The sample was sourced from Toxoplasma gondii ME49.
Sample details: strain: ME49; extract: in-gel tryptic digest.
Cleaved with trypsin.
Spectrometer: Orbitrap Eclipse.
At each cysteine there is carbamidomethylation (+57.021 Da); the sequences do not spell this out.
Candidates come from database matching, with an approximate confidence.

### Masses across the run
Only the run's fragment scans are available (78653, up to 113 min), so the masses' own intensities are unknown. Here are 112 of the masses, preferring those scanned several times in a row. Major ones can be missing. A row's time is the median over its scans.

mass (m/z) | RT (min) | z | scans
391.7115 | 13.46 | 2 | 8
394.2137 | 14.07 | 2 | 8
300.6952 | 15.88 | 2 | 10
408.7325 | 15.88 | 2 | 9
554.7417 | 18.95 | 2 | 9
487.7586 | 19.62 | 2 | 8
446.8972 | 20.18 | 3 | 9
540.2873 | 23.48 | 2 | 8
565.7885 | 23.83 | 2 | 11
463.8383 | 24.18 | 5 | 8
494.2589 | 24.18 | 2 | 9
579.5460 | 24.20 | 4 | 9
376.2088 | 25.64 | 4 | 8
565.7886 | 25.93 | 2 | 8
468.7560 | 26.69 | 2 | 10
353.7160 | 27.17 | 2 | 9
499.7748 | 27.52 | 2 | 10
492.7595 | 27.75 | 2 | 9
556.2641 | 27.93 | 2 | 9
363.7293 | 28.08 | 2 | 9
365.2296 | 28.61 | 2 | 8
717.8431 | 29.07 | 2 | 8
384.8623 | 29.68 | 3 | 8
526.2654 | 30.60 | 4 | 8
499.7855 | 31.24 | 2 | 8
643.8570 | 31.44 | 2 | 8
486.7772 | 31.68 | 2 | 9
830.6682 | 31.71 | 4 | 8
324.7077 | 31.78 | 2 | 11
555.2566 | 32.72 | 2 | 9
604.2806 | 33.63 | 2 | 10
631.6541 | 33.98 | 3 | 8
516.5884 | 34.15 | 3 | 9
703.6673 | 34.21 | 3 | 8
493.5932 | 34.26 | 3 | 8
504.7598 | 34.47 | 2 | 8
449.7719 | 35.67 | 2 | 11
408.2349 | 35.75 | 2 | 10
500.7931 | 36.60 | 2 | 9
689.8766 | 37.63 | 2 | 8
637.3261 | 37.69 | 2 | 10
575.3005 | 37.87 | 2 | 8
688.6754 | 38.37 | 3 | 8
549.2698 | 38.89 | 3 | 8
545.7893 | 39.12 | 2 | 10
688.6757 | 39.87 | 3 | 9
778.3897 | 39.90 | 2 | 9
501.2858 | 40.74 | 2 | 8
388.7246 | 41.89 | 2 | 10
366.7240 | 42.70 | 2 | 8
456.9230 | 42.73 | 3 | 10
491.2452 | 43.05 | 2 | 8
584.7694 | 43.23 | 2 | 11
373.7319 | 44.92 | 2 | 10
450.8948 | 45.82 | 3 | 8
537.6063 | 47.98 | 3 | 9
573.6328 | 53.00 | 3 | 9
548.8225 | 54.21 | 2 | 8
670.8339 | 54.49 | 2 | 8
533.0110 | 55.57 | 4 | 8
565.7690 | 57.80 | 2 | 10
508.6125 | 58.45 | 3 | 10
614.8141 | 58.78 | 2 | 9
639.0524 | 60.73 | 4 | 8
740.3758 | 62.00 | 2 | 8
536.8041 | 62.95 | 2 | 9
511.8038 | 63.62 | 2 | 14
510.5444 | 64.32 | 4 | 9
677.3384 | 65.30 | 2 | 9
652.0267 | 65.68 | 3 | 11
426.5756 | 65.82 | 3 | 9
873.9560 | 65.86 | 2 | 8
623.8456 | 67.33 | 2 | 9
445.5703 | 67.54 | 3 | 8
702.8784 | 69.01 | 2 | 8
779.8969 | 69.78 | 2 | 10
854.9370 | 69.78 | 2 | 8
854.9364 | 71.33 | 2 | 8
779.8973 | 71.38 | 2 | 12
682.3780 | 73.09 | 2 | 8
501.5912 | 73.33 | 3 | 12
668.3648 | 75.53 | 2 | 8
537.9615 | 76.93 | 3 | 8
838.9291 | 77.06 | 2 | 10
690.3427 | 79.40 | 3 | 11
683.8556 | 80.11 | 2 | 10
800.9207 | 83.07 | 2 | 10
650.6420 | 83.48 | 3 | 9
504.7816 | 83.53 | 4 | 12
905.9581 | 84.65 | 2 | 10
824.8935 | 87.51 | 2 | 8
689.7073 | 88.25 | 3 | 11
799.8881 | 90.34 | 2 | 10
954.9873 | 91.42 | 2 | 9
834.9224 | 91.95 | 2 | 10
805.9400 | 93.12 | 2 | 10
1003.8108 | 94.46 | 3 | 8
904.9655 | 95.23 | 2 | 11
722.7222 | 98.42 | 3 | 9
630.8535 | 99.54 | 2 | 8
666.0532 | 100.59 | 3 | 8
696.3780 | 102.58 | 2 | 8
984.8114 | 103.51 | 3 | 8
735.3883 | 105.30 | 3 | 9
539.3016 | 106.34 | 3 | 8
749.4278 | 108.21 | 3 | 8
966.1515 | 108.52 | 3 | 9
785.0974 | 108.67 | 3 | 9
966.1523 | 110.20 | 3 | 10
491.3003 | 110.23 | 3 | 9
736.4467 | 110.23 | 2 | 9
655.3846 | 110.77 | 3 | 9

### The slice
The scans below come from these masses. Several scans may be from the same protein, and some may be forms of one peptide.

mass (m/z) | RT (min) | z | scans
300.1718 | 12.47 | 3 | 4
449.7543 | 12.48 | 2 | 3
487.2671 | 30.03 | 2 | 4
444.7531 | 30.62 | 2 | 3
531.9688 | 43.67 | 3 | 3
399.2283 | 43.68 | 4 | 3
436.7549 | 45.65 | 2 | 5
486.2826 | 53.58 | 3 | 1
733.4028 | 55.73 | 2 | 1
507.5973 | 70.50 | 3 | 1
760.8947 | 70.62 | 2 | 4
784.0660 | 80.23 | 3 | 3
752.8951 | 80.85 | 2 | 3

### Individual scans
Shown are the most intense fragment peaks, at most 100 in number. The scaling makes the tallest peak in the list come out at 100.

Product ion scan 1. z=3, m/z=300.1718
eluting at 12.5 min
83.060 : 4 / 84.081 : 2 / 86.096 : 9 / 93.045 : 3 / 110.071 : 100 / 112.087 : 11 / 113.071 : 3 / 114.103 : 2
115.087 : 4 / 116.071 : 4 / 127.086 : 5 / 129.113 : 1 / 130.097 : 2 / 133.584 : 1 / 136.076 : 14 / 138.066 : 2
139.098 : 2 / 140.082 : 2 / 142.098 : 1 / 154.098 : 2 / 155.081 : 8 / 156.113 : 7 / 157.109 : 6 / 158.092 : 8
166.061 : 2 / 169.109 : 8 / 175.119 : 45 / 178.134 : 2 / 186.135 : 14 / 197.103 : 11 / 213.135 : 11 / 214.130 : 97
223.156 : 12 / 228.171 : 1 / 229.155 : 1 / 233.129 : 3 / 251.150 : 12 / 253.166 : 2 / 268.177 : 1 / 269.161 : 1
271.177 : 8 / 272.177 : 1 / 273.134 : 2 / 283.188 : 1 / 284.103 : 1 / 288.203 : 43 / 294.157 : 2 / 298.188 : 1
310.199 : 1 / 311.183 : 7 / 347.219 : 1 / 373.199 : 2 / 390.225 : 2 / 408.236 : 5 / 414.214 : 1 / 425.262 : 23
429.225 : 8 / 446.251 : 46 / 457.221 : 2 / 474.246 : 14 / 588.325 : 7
What each peak is:
86.096,imm(L/I)
110.071,imm(H)
112.087,imm(R-17)
127.086,internal GP-28
129.113,a1
136.076,imm(Y)
155.081,internal GP
157.109,y1-18
158.092,y1-17
175.119,y1
186.135,a2
197.103,b2-17
213.135,y3^2
214.130,b2
223.156,internal HL-28
251.150,internal HL
271.177,y2-17
283.188,a3
288.203,y2
294.157,b3-17
311.183,b3
408.236,y3-17
414.214,internal YHL
425.262,y3
446.251,a4
457.221,b4-17
474.246,b4
588.325,y4
Proposed peptides:
1) RGPYHLR [high]
From: Ribosomal protein RPL13A (RPL13A, A0A125YU06)

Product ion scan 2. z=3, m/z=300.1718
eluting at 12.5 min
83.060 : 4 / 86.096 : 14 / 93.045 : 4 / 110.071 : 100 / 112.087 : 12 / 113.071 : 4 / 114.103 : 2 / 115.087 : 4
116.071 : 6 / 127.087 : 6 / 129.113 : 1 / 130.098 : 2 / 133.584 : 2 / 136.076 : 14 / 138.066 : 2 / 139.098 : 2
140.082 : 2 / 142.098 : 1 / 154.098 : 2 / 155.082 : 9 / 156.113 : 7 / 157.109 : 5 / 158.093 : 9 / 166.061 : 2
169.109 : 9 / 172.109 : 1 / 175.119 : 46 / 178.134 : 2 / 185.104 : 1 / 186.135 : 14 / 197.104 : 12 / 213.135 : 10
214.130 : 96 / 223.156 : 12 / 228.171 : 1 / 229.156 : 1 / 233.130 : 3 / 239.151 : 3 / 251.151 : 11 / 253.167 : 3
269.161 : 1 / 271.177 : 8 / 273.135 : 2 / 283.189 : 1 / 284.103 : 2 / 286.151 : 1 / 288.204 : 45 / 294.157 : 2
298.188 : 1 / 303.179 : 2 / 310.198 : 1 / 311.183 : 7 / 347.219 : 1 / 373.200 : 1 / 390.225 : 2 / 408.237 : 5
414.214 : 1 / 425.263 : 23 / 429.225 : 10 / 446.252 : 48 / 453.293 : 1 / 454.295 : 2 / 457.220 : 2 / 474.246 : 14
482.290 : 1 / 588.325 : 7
Same precursor as scan 1 and at about the same time. The peaks in common include scan 1's b2, b3, b4, y1, y2, y3, y3^2 and y4.
What each peak is:
86.096,imm(L/I)
110.071,imm(H)
112.087,imm(R-17)
127.087,internal GP-28
129.113,a1
136.076,imm(Y)
155.082,internal GP
157.109,y1-18
158.093,y1-17
175.119,y1
186.135,a2
197.104,b2-17
213.135,y3^2
214.130,b2
223.156,internal HL-28
251.151,internal HL
271.177,y2-17
283.189,a3
286.151,y4-17^2
288.204,y2
294.157,b3-17
311.183,b3
408.237,y3-17
414.214,internal YHL
425.263,y3
446.252,a4
457.220,b4-17
474.246,b4
588.325,y4
Proposed peptides:
1) RGPYHLR [high]
From: Ribosomal protein RPL13A (RPL13A, A0A125YU06)

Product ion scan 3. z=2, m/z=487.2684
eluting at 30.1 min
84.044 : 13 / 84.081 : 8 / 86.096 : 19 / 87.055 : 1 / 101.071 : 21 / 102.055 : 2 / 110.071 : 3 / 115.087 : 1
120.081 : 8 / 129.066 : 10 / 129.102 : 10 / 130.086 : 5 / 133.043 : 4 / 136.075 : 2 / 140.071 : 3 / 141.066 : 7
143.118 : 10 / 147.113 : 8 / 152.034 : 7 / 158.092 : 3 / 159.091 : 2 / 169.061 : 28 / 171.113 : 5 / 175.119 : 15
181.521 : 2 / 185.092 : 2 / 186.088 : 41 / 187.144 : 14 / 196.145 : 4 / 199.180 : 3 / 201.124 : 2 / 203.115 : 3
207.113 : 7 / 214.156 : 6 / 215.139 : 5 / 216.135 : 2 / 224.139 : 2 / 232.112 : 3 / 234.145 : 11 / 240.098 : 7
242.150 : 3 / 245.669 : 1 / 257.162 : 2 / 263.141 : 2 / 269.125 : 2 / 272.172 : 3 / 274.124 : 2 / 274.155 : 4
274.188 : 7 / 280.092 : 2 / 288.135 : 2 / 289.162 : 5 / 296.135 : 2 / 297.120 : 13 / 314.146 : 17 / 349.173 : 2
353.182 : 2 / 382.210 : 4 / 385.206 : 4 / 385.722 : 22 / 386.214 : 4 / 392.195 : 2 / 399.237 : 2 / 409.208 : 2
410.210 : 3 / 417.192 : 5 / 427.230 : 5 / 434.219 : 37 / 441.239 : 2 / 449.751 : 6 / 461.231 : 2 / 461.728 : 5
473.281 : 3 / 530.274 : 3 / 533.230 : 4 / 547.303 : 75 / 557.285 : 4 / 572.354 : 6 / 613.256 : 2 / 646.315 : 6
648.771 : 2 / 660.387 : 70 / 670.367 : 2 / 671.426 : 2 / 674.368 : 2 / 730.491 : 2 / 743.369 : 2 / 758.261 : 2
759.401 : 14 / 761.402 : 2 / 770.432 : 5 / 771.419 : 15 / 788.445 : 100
What each peak is:
84.044,imm(Q-17)
86.096,imm(L/I)
101.071,imm(Q)
133.043,imm(C(cam))
158.092,a2
169.061,b2-17
175.119,y1
186.088,b2
214.156,internal QI-28
242.150,internal QI
257.162,y2-17
274.124,internal IC
274.155,y4^2
274.188,y2
296.135,b3-18
297.120,b3-17
314.146,b3
386.214,y6-17^2
399.237,a4
417.192,y3-17
427.230,b4
434.219,y3
530.274,y4-17
547.303,y4
660.387,y5
771.419,y6-17
788.445,y6
Proposed peptides:
1) GQQIICVR [high]
From: Ribosomal protein RPL13A (RPL13A, A0A125YU06)

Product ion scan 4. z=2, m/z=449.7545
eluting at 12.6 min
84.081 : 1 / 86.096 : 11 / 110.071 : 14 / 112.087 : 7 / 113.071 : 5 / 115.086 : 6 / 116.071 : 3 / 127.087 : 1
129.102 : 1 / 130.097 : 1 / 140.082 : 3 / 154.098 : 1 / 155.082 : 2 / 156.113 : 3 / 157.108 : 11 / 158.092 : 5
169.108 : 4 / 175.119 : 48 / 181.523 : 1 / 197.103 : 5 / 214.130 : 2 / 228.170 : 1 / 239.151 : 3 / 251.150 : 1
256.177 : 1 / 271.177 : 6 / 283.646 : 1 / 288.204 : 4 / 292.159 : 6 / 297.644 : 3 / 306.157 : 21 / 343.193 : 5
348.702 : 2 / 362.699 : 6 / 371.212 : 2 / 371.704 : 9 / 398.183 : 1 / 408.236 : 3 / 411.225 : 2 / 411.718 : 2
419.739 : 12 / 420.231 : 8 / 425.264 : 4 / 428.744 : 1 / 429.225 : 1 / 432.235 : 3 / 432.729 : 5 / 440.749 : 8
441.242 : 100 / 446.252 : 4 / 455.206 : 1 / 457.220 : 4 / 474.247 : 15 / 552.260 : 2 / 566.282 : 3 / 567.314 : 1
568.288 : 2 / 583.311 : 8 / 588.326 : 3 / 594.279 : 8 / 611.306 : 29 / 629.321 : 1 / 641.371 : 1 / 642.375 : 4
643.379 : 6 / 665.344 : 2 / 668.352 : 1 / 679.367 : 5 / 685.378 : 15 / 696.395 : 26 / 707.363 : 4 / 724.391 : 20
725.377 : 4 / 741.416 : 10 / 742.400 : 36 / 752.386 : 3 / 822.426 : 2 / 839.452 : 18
Same neutral mass as scan 1, at another charge and at about the same time. Recurring here: scan 1's b2, b4, y1, y2, y3 and y4.
What each peak is:
86.096,imm(L/I)
110.071,imm(H)
112.087,imm(R-17)
127.087,internal GP-28
155.082,internal GP
157.108,y1-18
158.092,y1-17
175.119,y1
197.103,b2-17
214.130,b2
251.150,internal HL
271.177,y2-17
288.204,y2
297.644,b5-17^2
306.157,b5^2
343.193,y5^2
362.699,b6^2
371.704,y6^2
398.183,internal PYH
408.236,y3-17
425.264,y3
440.749,prec-18^2
441.242,prec-17^2
446.252,a4
455.206,internal GPYH
457.220,b4-17
474.247,b4
583.311,a5
588.326,y4
594.279,b5-17
611.306,b5
668.352,y5-17
685.378,y5
696.395,a6
707.363,b6-17
724.391,b6
725.377,y6-17
742.400,y6
Proposed peptides:
1) RGPYHLR [high]
From: Ribosomal protein RPL13A (RPL13A, A0A125YU06)

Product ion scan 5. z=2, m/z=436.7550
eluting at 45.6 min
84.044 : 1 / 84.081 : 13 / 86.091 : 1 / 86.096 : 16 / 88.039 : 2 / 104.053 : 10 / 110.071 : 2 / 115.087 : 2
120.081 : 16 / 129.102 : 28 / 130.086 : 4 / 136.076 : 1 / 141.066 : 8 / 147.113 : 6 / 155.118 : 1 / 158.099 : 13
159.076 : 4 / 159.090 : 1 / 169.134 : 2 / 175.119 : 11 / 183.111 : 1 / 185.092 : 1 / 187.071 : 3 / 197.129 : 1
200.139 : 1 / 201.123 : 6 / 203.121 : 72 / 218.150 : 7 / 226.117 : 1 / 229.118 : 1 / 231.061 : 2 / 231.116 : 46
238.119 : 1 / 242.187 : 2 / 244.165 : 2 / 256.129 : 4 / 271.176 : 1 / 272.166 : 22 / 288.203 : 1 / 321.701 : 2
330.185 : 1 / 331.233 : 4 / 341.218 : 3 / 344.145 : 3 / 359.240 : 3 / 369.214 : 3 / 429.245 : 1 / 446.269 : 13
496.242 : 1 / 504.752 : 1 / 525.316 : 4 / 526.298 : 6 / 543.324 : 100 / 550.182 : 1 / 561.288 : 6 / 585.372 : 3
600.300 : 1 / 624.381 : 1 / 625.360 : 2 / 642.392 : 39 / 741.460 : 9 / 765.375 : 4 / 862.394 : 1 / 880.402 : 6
What each peak is:
86.096,imm(L/I)
104.053,imm(M)
141.066,internal SA-18
159.076,internal SA
169.134,internal VP-28
175.119,y1
185.092,internal PS
197.129,internal VP
203.121,a2
231.116,b2
238.119,internal PSA-18
256.129,internal PSA
271.176,y2-17
272.166,y5^2
288.203,y2
321.701,y6^2
330.185,b3
359.240,y3
369.214,internal PSAL
429.245,y4-17
446.269,y4
525.316,y5-18
526.298,y5-17
543.324,y5
624.381,y6-18
625.360,y6-17
642.392,y6
741.460,y7
Proposed peptides:
1) MVVPSALR [high]
From: Ribosomal protein RPL13A (RPL13A, A0A125YU06)

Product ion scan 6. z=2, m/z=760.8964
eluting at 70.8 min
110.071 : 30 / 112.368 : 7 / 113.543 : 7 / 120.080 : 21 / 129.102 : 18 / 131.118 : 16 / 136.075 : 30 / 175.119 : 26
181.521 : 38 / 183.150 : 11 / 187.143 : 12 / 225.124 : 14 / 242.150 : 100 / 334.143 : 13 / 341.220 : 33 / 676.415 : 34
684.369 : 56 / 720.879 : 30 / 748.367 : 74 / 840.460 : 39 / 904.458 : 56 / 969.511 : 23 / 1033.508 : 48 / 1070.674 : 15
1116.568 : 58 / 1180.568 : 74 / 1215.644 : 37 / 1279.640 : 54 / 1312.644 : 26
What each peak is:
120.080,imm(F)
175.119,y1
225.124,b2-17
242.150,b2
334.143,internal FEG
341.220,b3
684.369,y6-64
748.367,y6
840.460,y8-64
904.458,y8
1033.508,y9
1116.568,y10-64
1180.568,y10
1215.644,y11-64
1279.640,y11
Proposed peptides:
1) LQVFEGVPTM[+15.9949]VER [high]
From: Ribosomal protein RPL13A (RPL13A, A0A125YU06)

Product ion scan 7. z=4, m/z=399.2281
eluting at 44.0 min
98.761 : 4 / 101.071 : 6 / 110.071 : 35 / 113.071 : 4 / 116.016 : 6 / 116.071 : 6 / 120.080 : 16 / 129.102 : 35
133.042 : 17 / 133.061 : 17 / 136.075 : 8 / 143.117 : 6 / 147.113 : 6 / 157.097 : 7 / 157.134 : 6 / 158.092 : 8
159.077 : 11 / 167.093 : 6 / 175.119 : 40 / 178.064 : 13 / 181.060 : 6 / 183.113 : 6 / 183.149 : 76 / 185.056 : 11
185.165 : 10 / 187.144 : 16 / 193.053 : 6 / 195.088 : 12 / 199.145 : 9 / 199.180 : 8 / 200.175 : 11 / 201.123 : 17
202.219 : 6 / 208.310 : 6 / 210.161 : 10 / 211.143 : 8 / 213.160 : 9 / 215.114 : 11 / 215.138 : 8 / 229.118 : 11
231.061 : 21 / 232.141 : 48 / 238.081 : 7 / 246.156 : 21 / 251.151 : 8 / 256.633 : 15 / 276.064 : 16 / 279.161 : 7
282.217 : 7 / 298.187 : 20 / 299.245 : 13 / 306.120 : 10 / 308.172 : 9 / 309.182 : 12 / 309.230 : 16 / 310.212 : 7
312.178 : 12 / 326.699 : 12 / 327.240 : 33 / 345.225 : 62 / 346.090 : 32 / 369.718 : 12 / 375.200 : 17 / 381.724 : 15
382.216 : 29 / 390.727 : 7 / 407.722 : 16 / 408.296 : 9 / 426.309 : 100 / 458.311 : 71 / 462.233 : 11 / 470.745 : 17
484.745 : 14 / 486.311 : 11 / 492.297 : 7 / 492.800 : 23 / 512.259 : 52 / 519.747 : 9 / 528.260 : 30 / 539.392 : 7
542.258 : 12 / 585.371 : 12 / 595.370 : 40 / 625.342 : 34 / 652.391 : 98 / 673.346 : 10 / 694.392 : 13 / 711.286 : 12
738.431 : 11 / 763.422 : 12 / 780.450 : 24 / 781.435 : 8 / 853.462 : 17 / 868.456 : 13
What each peak is:
101.071,imm(Q)
110.071,imm(H)
133.042,imm(C(cam))
158.092,y1-17
167.093,internal GH-28
175.119,y1
185.165,internal VI-28
195.088,internal GH
199.145,internal VV
200.175,a2
201.123,internal ID-28
210.161,b2-18
211.143,b2-17
213.160,internal VI
215.114,y2-17
229.118,internal ID
232.141,y2
251.151,internal HL
276.064,internal DC
298.187,y5^2
299.245,a3
308.172,internal GHL
309.230,b3-18
310.212,b3-17
326.699,y6^2
327.240,b3
345.225,y3
382.216,y7-17^2
390.727,y7^2
408.296,b4-18
426.309,b4
458.311,y4
462.233,y8-17^2
470.745,y8^2
519.747,y9-17^2
528.260,y9^2
539.392,b5
595.370,y5
625.342,b11^2
652.391,y6
763.422,y7-17
780.450,y7
Proposed peptides:
1) KVVVIDCQGHLLGR [high]
From: Ribosomal protein RPL13A (RPL13A, A0A125YU06)

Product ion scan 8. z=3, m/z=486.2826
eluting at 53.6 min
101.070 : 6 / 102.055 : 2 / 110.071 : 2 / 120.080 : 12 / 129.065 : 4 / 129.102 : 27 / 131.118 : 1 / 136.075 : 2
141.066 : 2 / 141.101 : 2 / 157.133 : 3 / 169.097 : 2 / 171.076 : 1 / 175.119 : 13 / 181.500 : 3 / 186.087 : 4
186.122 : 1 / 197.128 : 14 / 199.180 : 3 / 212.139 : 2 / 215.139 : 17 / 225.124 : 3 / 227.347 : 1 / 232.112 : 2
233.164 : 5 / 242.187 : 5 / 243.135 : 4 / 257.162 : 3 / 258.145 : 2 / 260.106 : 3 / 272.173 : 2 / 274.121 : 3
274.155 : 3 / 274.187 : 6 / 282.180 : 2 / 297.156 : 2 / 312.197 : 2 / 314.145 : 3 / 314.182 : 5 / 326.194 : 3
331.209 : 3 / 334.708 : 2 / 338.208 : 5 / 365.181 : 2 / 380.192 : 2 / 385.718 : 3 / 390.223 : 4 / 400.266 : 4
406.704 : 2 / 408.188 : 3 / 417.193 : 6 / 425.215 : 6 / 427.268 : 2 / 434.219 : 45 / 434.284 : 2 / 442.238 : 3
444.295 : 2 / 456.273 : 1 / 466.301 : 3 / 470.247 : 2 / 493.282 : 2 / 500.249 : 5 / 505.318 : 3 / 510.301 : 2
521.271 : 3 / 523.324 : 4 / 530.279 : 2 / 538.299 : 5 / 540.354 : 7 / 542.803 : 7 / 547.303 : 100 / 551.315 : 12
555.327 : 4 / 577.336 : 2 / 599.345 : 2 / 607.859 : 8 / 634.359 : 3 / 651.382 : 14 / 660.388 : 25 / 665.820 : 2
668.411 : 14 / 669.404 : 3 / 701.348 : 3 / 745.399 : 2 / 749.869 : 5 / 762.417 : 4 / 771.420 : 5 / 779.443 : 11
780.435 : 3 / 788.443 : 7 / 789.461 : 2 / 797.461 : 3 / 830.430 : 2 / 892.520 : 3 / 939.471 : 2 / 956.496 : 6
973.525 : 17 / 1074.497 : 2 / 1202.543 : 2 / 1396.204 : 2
Against scan 3, the neutral mass is about 483.30 Da heavier. Shared peaks include scan 3's y1, y2, y3, y4, y4^2, y5 and y6. Moved by the same mass: that scan's b3 to 797.461 (b7 here).
What each peak is:
101.070,imm(Q)
102.055,a1
175.119,y1
186.087,internal GQ
215.139,a2
225.124,b2-18
232.112,internal CV-28
242.187,internal LK
243.135,b2
257.162,y2-17
260.106,internal CV
274.121,internal IC
274.155,y4^2
274.187,y2
314.145,internal GQQ
314.182,internal KGQ
326.194,b6-18^2
338.208,b3-18
390.223,b7-18^2
417.193,y3-17
427.268,internal LKGQ
434.219,y3
466.301,b4-18
523.324,b5-18
530.279,y4-17
542.803,y9-17^2
547.303,y4
551.315,y9^2
599.345,y10-17^2
607.859,y10^2
651.382,b6-18
660.388,y5
771.420,y6-17
779.443,b7-18
780.435,b7-17
788.443,y6
797.461,b7
892.520,b8-18
956.496,y8-17
973.525,y8
Proposed peptides:
1) ELLKGQQIICVR [high]
From: Ribosomal protein RPL13A (RPL13A, A0A125YU06)

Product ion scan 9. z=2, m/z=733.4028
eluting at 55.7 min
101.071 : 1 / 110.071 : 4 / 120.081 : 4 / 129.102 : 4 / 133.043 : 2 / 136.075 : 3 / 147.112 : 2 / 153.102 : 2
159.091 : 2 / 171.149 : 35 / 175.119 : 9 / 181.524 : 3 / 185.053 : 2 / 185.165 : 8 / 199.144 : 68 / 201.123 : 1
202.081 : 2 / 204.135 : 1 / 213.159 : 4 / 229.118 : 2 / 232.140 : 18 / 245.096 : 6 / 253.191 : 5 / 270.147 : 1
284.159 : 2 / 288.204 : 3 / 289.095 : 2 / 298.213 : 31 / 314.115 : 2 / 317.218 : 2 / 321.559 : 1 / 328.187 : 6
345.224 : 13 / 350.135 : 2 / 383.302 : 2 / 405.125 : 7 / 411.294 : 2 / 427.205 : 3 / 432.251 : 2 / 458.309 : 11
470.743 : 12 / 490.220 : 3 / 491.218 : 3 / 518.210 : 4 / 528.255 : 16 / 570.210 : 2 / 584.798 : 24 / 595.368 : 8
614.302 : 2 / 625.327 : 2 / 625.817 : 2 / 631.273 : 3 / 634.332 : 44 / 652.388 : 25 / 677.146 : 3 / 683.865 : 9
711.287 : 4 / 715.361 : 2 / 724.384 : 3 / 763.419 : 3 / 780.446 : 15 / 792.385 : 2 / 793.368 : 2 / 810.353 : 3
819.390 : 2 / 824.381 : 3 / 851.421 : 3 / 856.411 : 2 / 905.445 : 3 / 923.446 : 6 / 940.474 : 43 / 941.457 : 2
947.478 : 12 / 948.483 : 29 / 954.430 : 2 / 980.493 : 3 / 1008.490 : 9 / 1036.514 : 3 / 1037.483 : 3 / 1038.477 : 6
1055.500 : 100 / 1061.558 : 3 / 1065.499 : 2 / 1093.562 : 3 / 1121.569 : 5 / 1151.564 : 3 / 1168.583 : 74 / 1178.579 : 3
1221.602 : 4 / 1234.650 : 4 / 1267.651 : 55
Compared with scan 7, this peptide measures about 128.09 Da lighter. Shared peaks include scan 7's y2, y3, y4, y5, y6, y7, y8^2 and y9^2. Moved by the same mass: that scan's b3 to 199.144 (b2 here), b4 to 298.213 (b3 here), b5 to 411.294 (b4 here).
What each peak is:
101.071,imm(Q)
110.071,imm(H)
133.043,imm(C(cam))
171.149,a2
175.119,y1
185.165,internal VI-28
199.144,b2
201.123,internal ID-28
213.159,internal VI
229.118,internal ID
232.140,y2
289.095,internal CQ
298.213,b3
328.187,internal VID
345.224,y3
383.302,a4
411.294,b4
458.309,y4
470.743,y8^2
528.255,y9^2
584.798,y10^2
595.368,y5
625.327,y11-18^2
625.817,y11-17^2
634.332,y11^2
652.388,y6
683.865,y12^2
763.419,y7-17
780.446,y7
923.446,y8-17
940.474,y8
980.493,a9
1008.490,b9
1037.483,y9-18
1038.477,y9-17
1055.500,y9
1121.569,b10
1151.564,y10-17
1168.583,y10
1234.650,b11
1267.651,y11
Proposed peptides:
1) VVVIDCQGHLLGR [high]
From: Ribosomal protein RPL13A (RPL13A, A0A125YU06)

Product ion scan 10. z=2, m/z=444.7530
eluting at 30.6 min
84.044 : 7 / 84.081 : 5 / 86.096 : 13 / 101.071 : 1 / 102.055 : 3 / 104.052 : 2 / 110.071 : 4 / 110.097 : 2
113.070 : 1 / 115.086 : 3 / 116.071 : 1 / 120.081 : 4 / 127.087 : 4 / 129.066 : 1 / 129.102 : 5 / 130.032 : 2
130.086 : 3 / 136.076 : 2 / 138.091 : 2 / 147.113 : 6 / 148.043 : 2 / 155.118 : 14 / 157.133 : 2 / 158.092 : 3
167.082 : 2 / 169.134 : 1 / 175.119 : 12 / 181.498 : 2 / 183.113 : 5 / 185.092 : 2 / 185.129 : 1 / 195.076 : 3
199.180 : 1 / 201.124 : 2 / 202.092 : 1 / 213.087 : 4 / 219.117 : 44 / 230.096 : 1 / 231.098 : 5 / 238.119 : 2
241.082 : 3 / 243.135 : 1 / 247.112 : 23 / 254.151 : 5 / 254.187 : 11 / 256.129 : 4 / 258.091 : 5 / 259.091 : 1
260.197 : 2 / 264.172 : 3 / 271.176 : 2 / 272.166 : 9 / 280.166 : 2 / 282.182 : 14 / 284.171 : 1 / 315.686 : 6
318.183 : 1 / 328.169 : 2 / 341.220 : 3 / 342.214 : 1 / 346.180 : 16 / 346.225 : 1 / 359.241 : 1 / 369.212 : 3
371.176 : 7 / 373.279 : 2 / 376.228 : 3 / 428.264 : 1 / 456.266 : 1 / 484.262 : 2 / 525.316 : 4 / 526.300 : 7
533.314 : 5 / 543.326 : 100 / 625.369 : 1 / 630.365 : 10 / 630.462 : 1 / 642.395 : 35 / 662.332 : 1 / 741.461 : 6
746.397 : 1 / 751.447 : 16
Relative to scan 5, the neutral mass is about 16.00 Da heavier. Recurring here: that scan's y1, y3, y5, y5^2, y6 and y7. Shifted by that mass: that scan's b2 to 247.112, b3 to 346.180.
What each peak is:
86.096,imm(L/I)
104.052,imm(M)
157.133,internal AL-28
158.092,y1-17
167.082,internal PS-18
175.119,y1
183.113,b2-64
185.092,internal PS
185.129,internal AL
219.117,a2
238.119,internal PSA-18
247.112,b2
256.129,internal PSA
271.176,y2-17
272.166,y5^2
282.182,b3-64
318.183,a3
328.169,b3-18
342.214,y3-17
346.180,b3
359.241,y3
369.212,internal PSAL
428.264,y4-18
525.316,y5-18
526.300,y5-17
543.326,y5
625.369,y6-17
642.395,y6
741.461,y7
Proposed peptides:
1) M[+15.9949]VVPSALR [high]
From: Ribosomal protein RPL13A (RPL13A, A0A125YU06)

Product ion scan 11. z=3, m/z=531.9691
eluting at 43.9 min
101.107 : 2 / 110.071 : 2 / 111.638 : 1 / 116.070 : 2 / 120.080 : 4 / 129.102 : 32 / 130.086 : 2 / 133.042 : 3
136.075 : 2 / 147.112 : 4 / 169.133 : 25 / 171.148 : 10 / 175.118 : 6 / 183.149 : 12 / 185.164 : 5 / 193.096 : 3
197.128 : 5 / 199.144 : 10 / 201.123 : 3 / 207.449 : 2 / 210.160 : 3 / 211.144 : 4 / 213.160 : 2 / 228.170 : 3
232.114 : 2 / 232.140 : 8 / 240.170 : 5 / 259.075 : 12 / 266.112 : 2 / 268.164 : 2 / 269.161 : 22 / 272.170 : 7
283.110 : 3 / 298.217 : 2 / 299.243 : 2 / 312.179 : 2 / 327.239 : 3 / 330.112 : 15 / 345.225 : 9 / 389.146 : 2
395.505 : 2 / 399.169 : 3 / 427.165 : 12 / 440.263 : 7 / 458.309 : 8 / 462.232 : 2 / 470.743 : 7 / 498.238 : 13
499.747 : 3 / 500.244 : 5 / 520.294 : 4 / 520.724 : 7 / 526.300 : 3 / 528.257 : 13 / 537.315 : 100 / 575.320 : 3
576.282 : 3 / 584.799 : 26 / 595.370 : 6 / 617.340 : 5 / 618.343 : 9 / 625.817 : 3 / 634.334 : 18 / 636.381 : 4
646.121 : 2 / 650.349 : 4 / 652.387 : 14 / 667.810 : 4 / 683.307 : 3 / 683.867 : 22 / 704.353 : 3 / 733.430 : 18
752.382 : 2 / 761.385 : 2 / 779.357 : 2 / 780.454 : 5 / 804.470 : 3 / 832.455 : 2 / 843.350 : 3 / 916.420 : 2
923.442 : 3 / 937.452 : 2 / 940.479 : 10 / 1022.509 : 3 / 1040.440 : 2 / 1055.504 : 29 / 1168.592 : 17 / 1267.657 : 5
Same neutral mass as scan 7, in a different charge state and at about the same time. Recurring here: scan 7's y2, y3, y4, y5, y6, y7, y8^2 and y9^2.
What each peak is:
101.107,a1
110.071,imm(H)
133.042,imm(C(cam))
175.118,y1
210.160,b2-18
211.144,b2-17
228.170,b2
232.140,y2
299.243,a3
327.239,b3
345.225,y3
458.309,y4
462.232,y8-17^2
470.743,y8^2
528.257,y9^2
576.282,y10-17^2
584.799,y10^2
595.370,y5
625.817,y11-17^2
634.334,y11^2
652.387,y6
683.867,y12^2
780.454,y7
940.479,y8
1055.504,y9
1168.592,y10
1267.657,y11
Proposed peptides:
1) KVVVIDCQGHLLGR [high]
From: Ribosomal protein RPL13A (RPL13A, A0A125YU06)

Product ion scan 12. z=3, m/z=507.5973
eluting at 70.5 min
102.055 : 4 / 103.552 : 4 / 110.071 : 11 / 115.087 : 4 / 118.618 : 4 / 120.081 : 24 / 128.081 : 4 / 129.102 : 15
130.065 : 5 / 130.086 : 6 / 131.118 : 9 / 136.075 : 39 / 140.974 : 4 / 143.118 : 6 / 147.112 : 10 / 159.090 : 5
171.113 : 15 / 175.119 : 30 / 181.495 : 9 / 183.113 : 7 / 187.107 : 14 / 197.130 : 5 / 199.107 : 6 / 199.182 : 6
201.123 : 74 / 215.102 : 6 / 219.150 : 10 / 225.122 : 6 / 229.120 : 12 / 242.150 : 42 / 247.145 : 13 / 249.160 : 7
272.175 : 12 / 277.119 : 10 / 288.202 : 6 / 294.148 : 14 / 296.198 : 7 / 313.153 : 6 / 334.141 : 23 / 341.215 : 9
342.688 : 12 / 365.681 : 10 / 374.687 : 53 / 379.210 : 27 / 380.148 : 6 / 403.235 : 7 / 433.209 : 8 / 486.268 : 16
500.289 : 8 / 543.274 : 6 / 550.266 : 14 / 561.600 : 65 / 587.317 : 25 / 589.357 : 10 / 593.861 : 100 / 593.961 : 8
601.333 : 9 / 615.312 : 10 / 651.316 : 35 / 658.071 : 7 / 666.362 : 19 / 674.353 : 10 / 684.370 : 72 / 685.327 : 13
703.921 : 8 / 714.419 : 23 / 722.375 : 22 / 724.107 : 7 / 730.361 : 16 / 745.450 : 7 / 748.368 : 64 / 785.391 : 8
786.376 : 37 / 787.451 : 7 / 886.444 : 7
Same neutral mass as scan 6, at another charge and at about the same time. Recurring here: scan 6's b2, b3, y1 and y6.
What each peak is:
102.055,imm(E)
120.081,imm(F)
175.119,y1
225.122,b2-17
242.150,b2
334.141,internal FEG
341.215,b3
342.688,y6-64^2
365.681,y6-18^2
374.687,y6^2
403.235,y3
433.209,internal VFEG
486.268,y4-64
550.266,y4
587.317,y5-64
651.316,y5
674.353,b6
684.370,y6-64
730.361,y6-18
748.368,y6
886.444,y8-18
Proposed peptides:
1) LQVFEGVPTM[+15.9949]VER [high]
From: Ribosomal protein RPL13A (RPL13A, A0A125YU06)

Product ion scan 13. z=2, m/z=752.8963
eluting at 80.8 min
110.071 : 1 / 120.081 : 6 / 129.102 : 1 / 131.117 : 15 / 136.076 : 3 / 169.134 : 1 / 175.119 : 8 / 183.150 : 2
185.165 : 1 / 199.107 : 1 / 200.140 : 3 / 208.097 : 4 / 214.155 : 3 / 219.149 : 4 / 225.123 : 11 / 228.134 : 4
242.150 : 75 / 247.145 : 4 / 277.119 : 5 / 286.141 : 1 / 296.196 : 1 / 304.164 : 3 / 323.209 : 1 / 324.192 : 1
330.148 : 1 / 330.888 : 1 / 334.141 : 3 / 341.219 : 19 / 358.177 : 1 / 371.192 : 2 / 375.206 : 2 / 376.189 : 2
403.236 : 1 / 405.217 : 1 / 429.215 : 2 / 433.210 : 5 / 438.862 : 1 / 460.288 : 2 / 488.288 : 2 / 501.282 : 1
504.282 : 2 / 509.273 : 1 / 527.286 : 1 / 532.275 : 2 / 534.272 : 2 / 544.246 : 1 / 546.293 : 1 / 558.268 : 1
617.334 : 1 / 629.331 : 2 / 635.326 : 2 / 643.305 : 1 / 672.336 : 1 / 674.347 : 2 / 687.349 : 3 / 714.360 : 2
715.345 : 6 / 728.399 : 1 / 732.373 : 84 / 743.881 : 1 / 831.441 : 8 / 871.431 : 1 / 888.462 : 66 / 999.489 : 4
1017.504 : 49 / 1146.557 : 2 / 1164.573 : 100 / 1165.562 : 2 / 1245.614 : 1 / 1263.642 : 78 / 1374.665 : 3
Relative to scan 12, this peptide measures about 15.99 Da lighter. Recurring here: scan 12's b2, b3, b6 and y1. Moved by the same mass: scan 12's y4 to 534.272, y5 to 635.326, y6 to 732.373.
What each peak is:
120.081,imm(F)
175.119,y1
199.107,internal PT
200.140,internal QV-28
214.155,a2
219.149,internal VF-28
225.123,b2-17
228.134,internal QV
242.150,b2
247.145,internal VF
277.119,internal FE
286.141,internal EGV
304.164,y2
323.209,b3-18
324.192,b3-17
330.148,internal PTM
334.141,internal FEG
341.219,b3
358.177,y6-17^2
375.206,internal QVF
376.189,internal VFE
429.215,internal VPTM
433.210,internal VFEG
488.288,b4
534.272,y4
617.334,b5
635.326,y5
674.347,b6
687.349,y12-18^2
714.360,y6-18
715.345,y6-17
732.373,y6
831.441,y7
871.431,y8-17
888.462,y8
999.489,y9-18
1017.504,y9
1146.557,y10-18
1164.573,y10
1263.642,y11
1374.665,y12-17
Proposed peptides:
1) LQVFEGVPTMVER [high]
From: Ribosomal protein RPL13A (RPL13A, A0A125YU06)

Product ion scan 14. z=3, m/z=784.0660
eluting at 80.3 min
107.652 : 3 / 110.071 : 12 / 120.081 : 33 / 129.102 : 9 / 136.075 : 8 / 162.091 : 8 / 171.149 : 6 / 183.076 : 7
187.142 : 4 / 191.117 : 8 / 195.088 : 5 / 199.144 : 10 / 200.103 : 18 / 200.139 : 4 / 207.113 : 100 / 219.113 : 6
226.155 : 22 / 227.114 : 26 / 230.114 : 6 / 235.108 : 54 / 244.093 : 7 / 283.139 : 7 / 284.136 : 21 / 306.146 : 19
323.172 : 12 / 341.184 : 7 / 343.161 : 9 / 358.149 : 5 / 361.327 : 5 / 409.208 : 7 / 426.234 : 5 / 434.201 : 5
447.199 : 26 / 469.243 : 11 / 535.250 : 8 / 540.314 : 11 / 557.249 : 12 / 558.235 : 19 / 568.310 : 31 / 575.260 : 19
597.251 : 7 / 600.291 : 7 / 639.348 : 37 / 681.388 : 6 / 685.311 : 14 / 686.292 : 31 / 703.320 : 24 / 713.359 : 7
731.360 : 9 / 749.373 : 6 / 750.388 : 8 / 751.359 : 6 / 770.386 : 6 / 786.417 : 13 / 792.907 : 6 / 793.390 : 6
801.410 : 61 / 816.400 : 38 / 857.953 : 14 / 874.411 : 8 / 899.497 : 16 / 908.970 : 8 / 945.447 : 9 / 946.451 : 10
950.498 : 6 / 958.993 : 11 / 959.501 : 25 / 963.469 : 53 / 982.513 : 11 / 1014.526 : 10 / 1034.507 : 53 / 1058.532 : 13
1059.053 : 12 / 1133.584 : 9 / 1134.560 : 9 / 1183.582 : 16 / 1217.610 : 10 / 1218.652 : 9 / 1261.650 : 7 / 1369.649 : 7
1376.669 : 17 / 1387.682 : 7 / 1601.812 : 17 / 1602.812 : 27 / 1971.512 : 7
What each peak is:
110.071,imm(H)
120.081,imm(F)
136.075,imm(Y)
191.117,internal FA-28
195.088,internal GH
200.103,internal AQ
207.113,a2
219.113,internal FA
226.155,internal PK
227.114,y2
230.114,internal QT
235.108,b2
244.093,internal DQ
284.136,y3
306.146,b3
341.184,internal PKD
343.161,internal DQV
358.149,internal YGH
434.201,b4
447.199,y4
469.243,internal PKDQ
535.250,b5
558.235,y5-17
568.310,internal PKDQV
575.260,y5
639.348,internal PKDQVA
686.292,y6-17
703.320,y6
731.360,b7-18
749.373,b7
792.907,y14-17^2
801.410,y14^2
816.400,y7
857.953,y15^2
946.451,y8-17
950.498,y17-17^2
958.993,y17^2
959.501,y17^2 13C
963.469,y8
1014.526,y18-17^2
1034.507,y9
1058.532,y19^2
1133.584,y10
1217.610,b11
1261.650,y11
1376.669,y12
1601.812,y14
1602.812,y14 13C
Proposed peptides:
1) SFAQTTLPKDQVAFLQQYGHA [high]
From: Ribosomal protein RPL13A (RPL13A, A0A125YU06)

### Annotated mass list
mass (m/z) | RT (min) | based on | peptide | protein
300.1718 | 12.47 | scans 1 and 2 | RGPYHLR | RPL13A
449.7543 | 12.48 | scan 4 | RGPYHLR | RPL13A
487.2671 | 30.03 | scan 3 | GQQIICVR | RPL13A
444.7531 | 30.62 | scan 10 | M[+15.9949]VVPSALR | RPL13A
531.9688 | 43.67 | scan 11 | KVVVIDCQGHLLGR | RPL13A
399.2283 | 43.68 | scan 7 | KVVVIDCQGHLLGR | RPL13A
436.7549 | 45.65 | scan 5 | MVVPSALR | RPL13A
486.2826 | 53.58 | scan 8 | ELLKGQQIICVR | RPL13A
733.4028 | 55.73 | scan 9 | VVVIDCQGHLLGR | RPL13A
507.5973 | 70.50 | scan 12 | LQVFEGVPTM[+15.9949]VER | RPL13A
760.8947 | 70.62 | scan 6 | LQVFEGVPTM[+15.9949]VER | RPL13A
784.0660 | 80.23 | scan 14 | SFAQTTLPKDQVAFLQQYGHA | RPL13A
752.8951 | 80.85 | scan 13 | LQVFEGVPTMVER | RPL13A

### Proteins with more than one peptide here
- Scans 1, 2, 3, 4, 5, 6, 7, 8, 9, 10, 11, 12, 13 and 14: 8 peptides of Ribosomal protein RPL13A (RPL13A, A0A125YU06). These scans cover residues 88-101, 109-120, 151-157, 185-197, 201-208 and 266-286 of its 286 residues.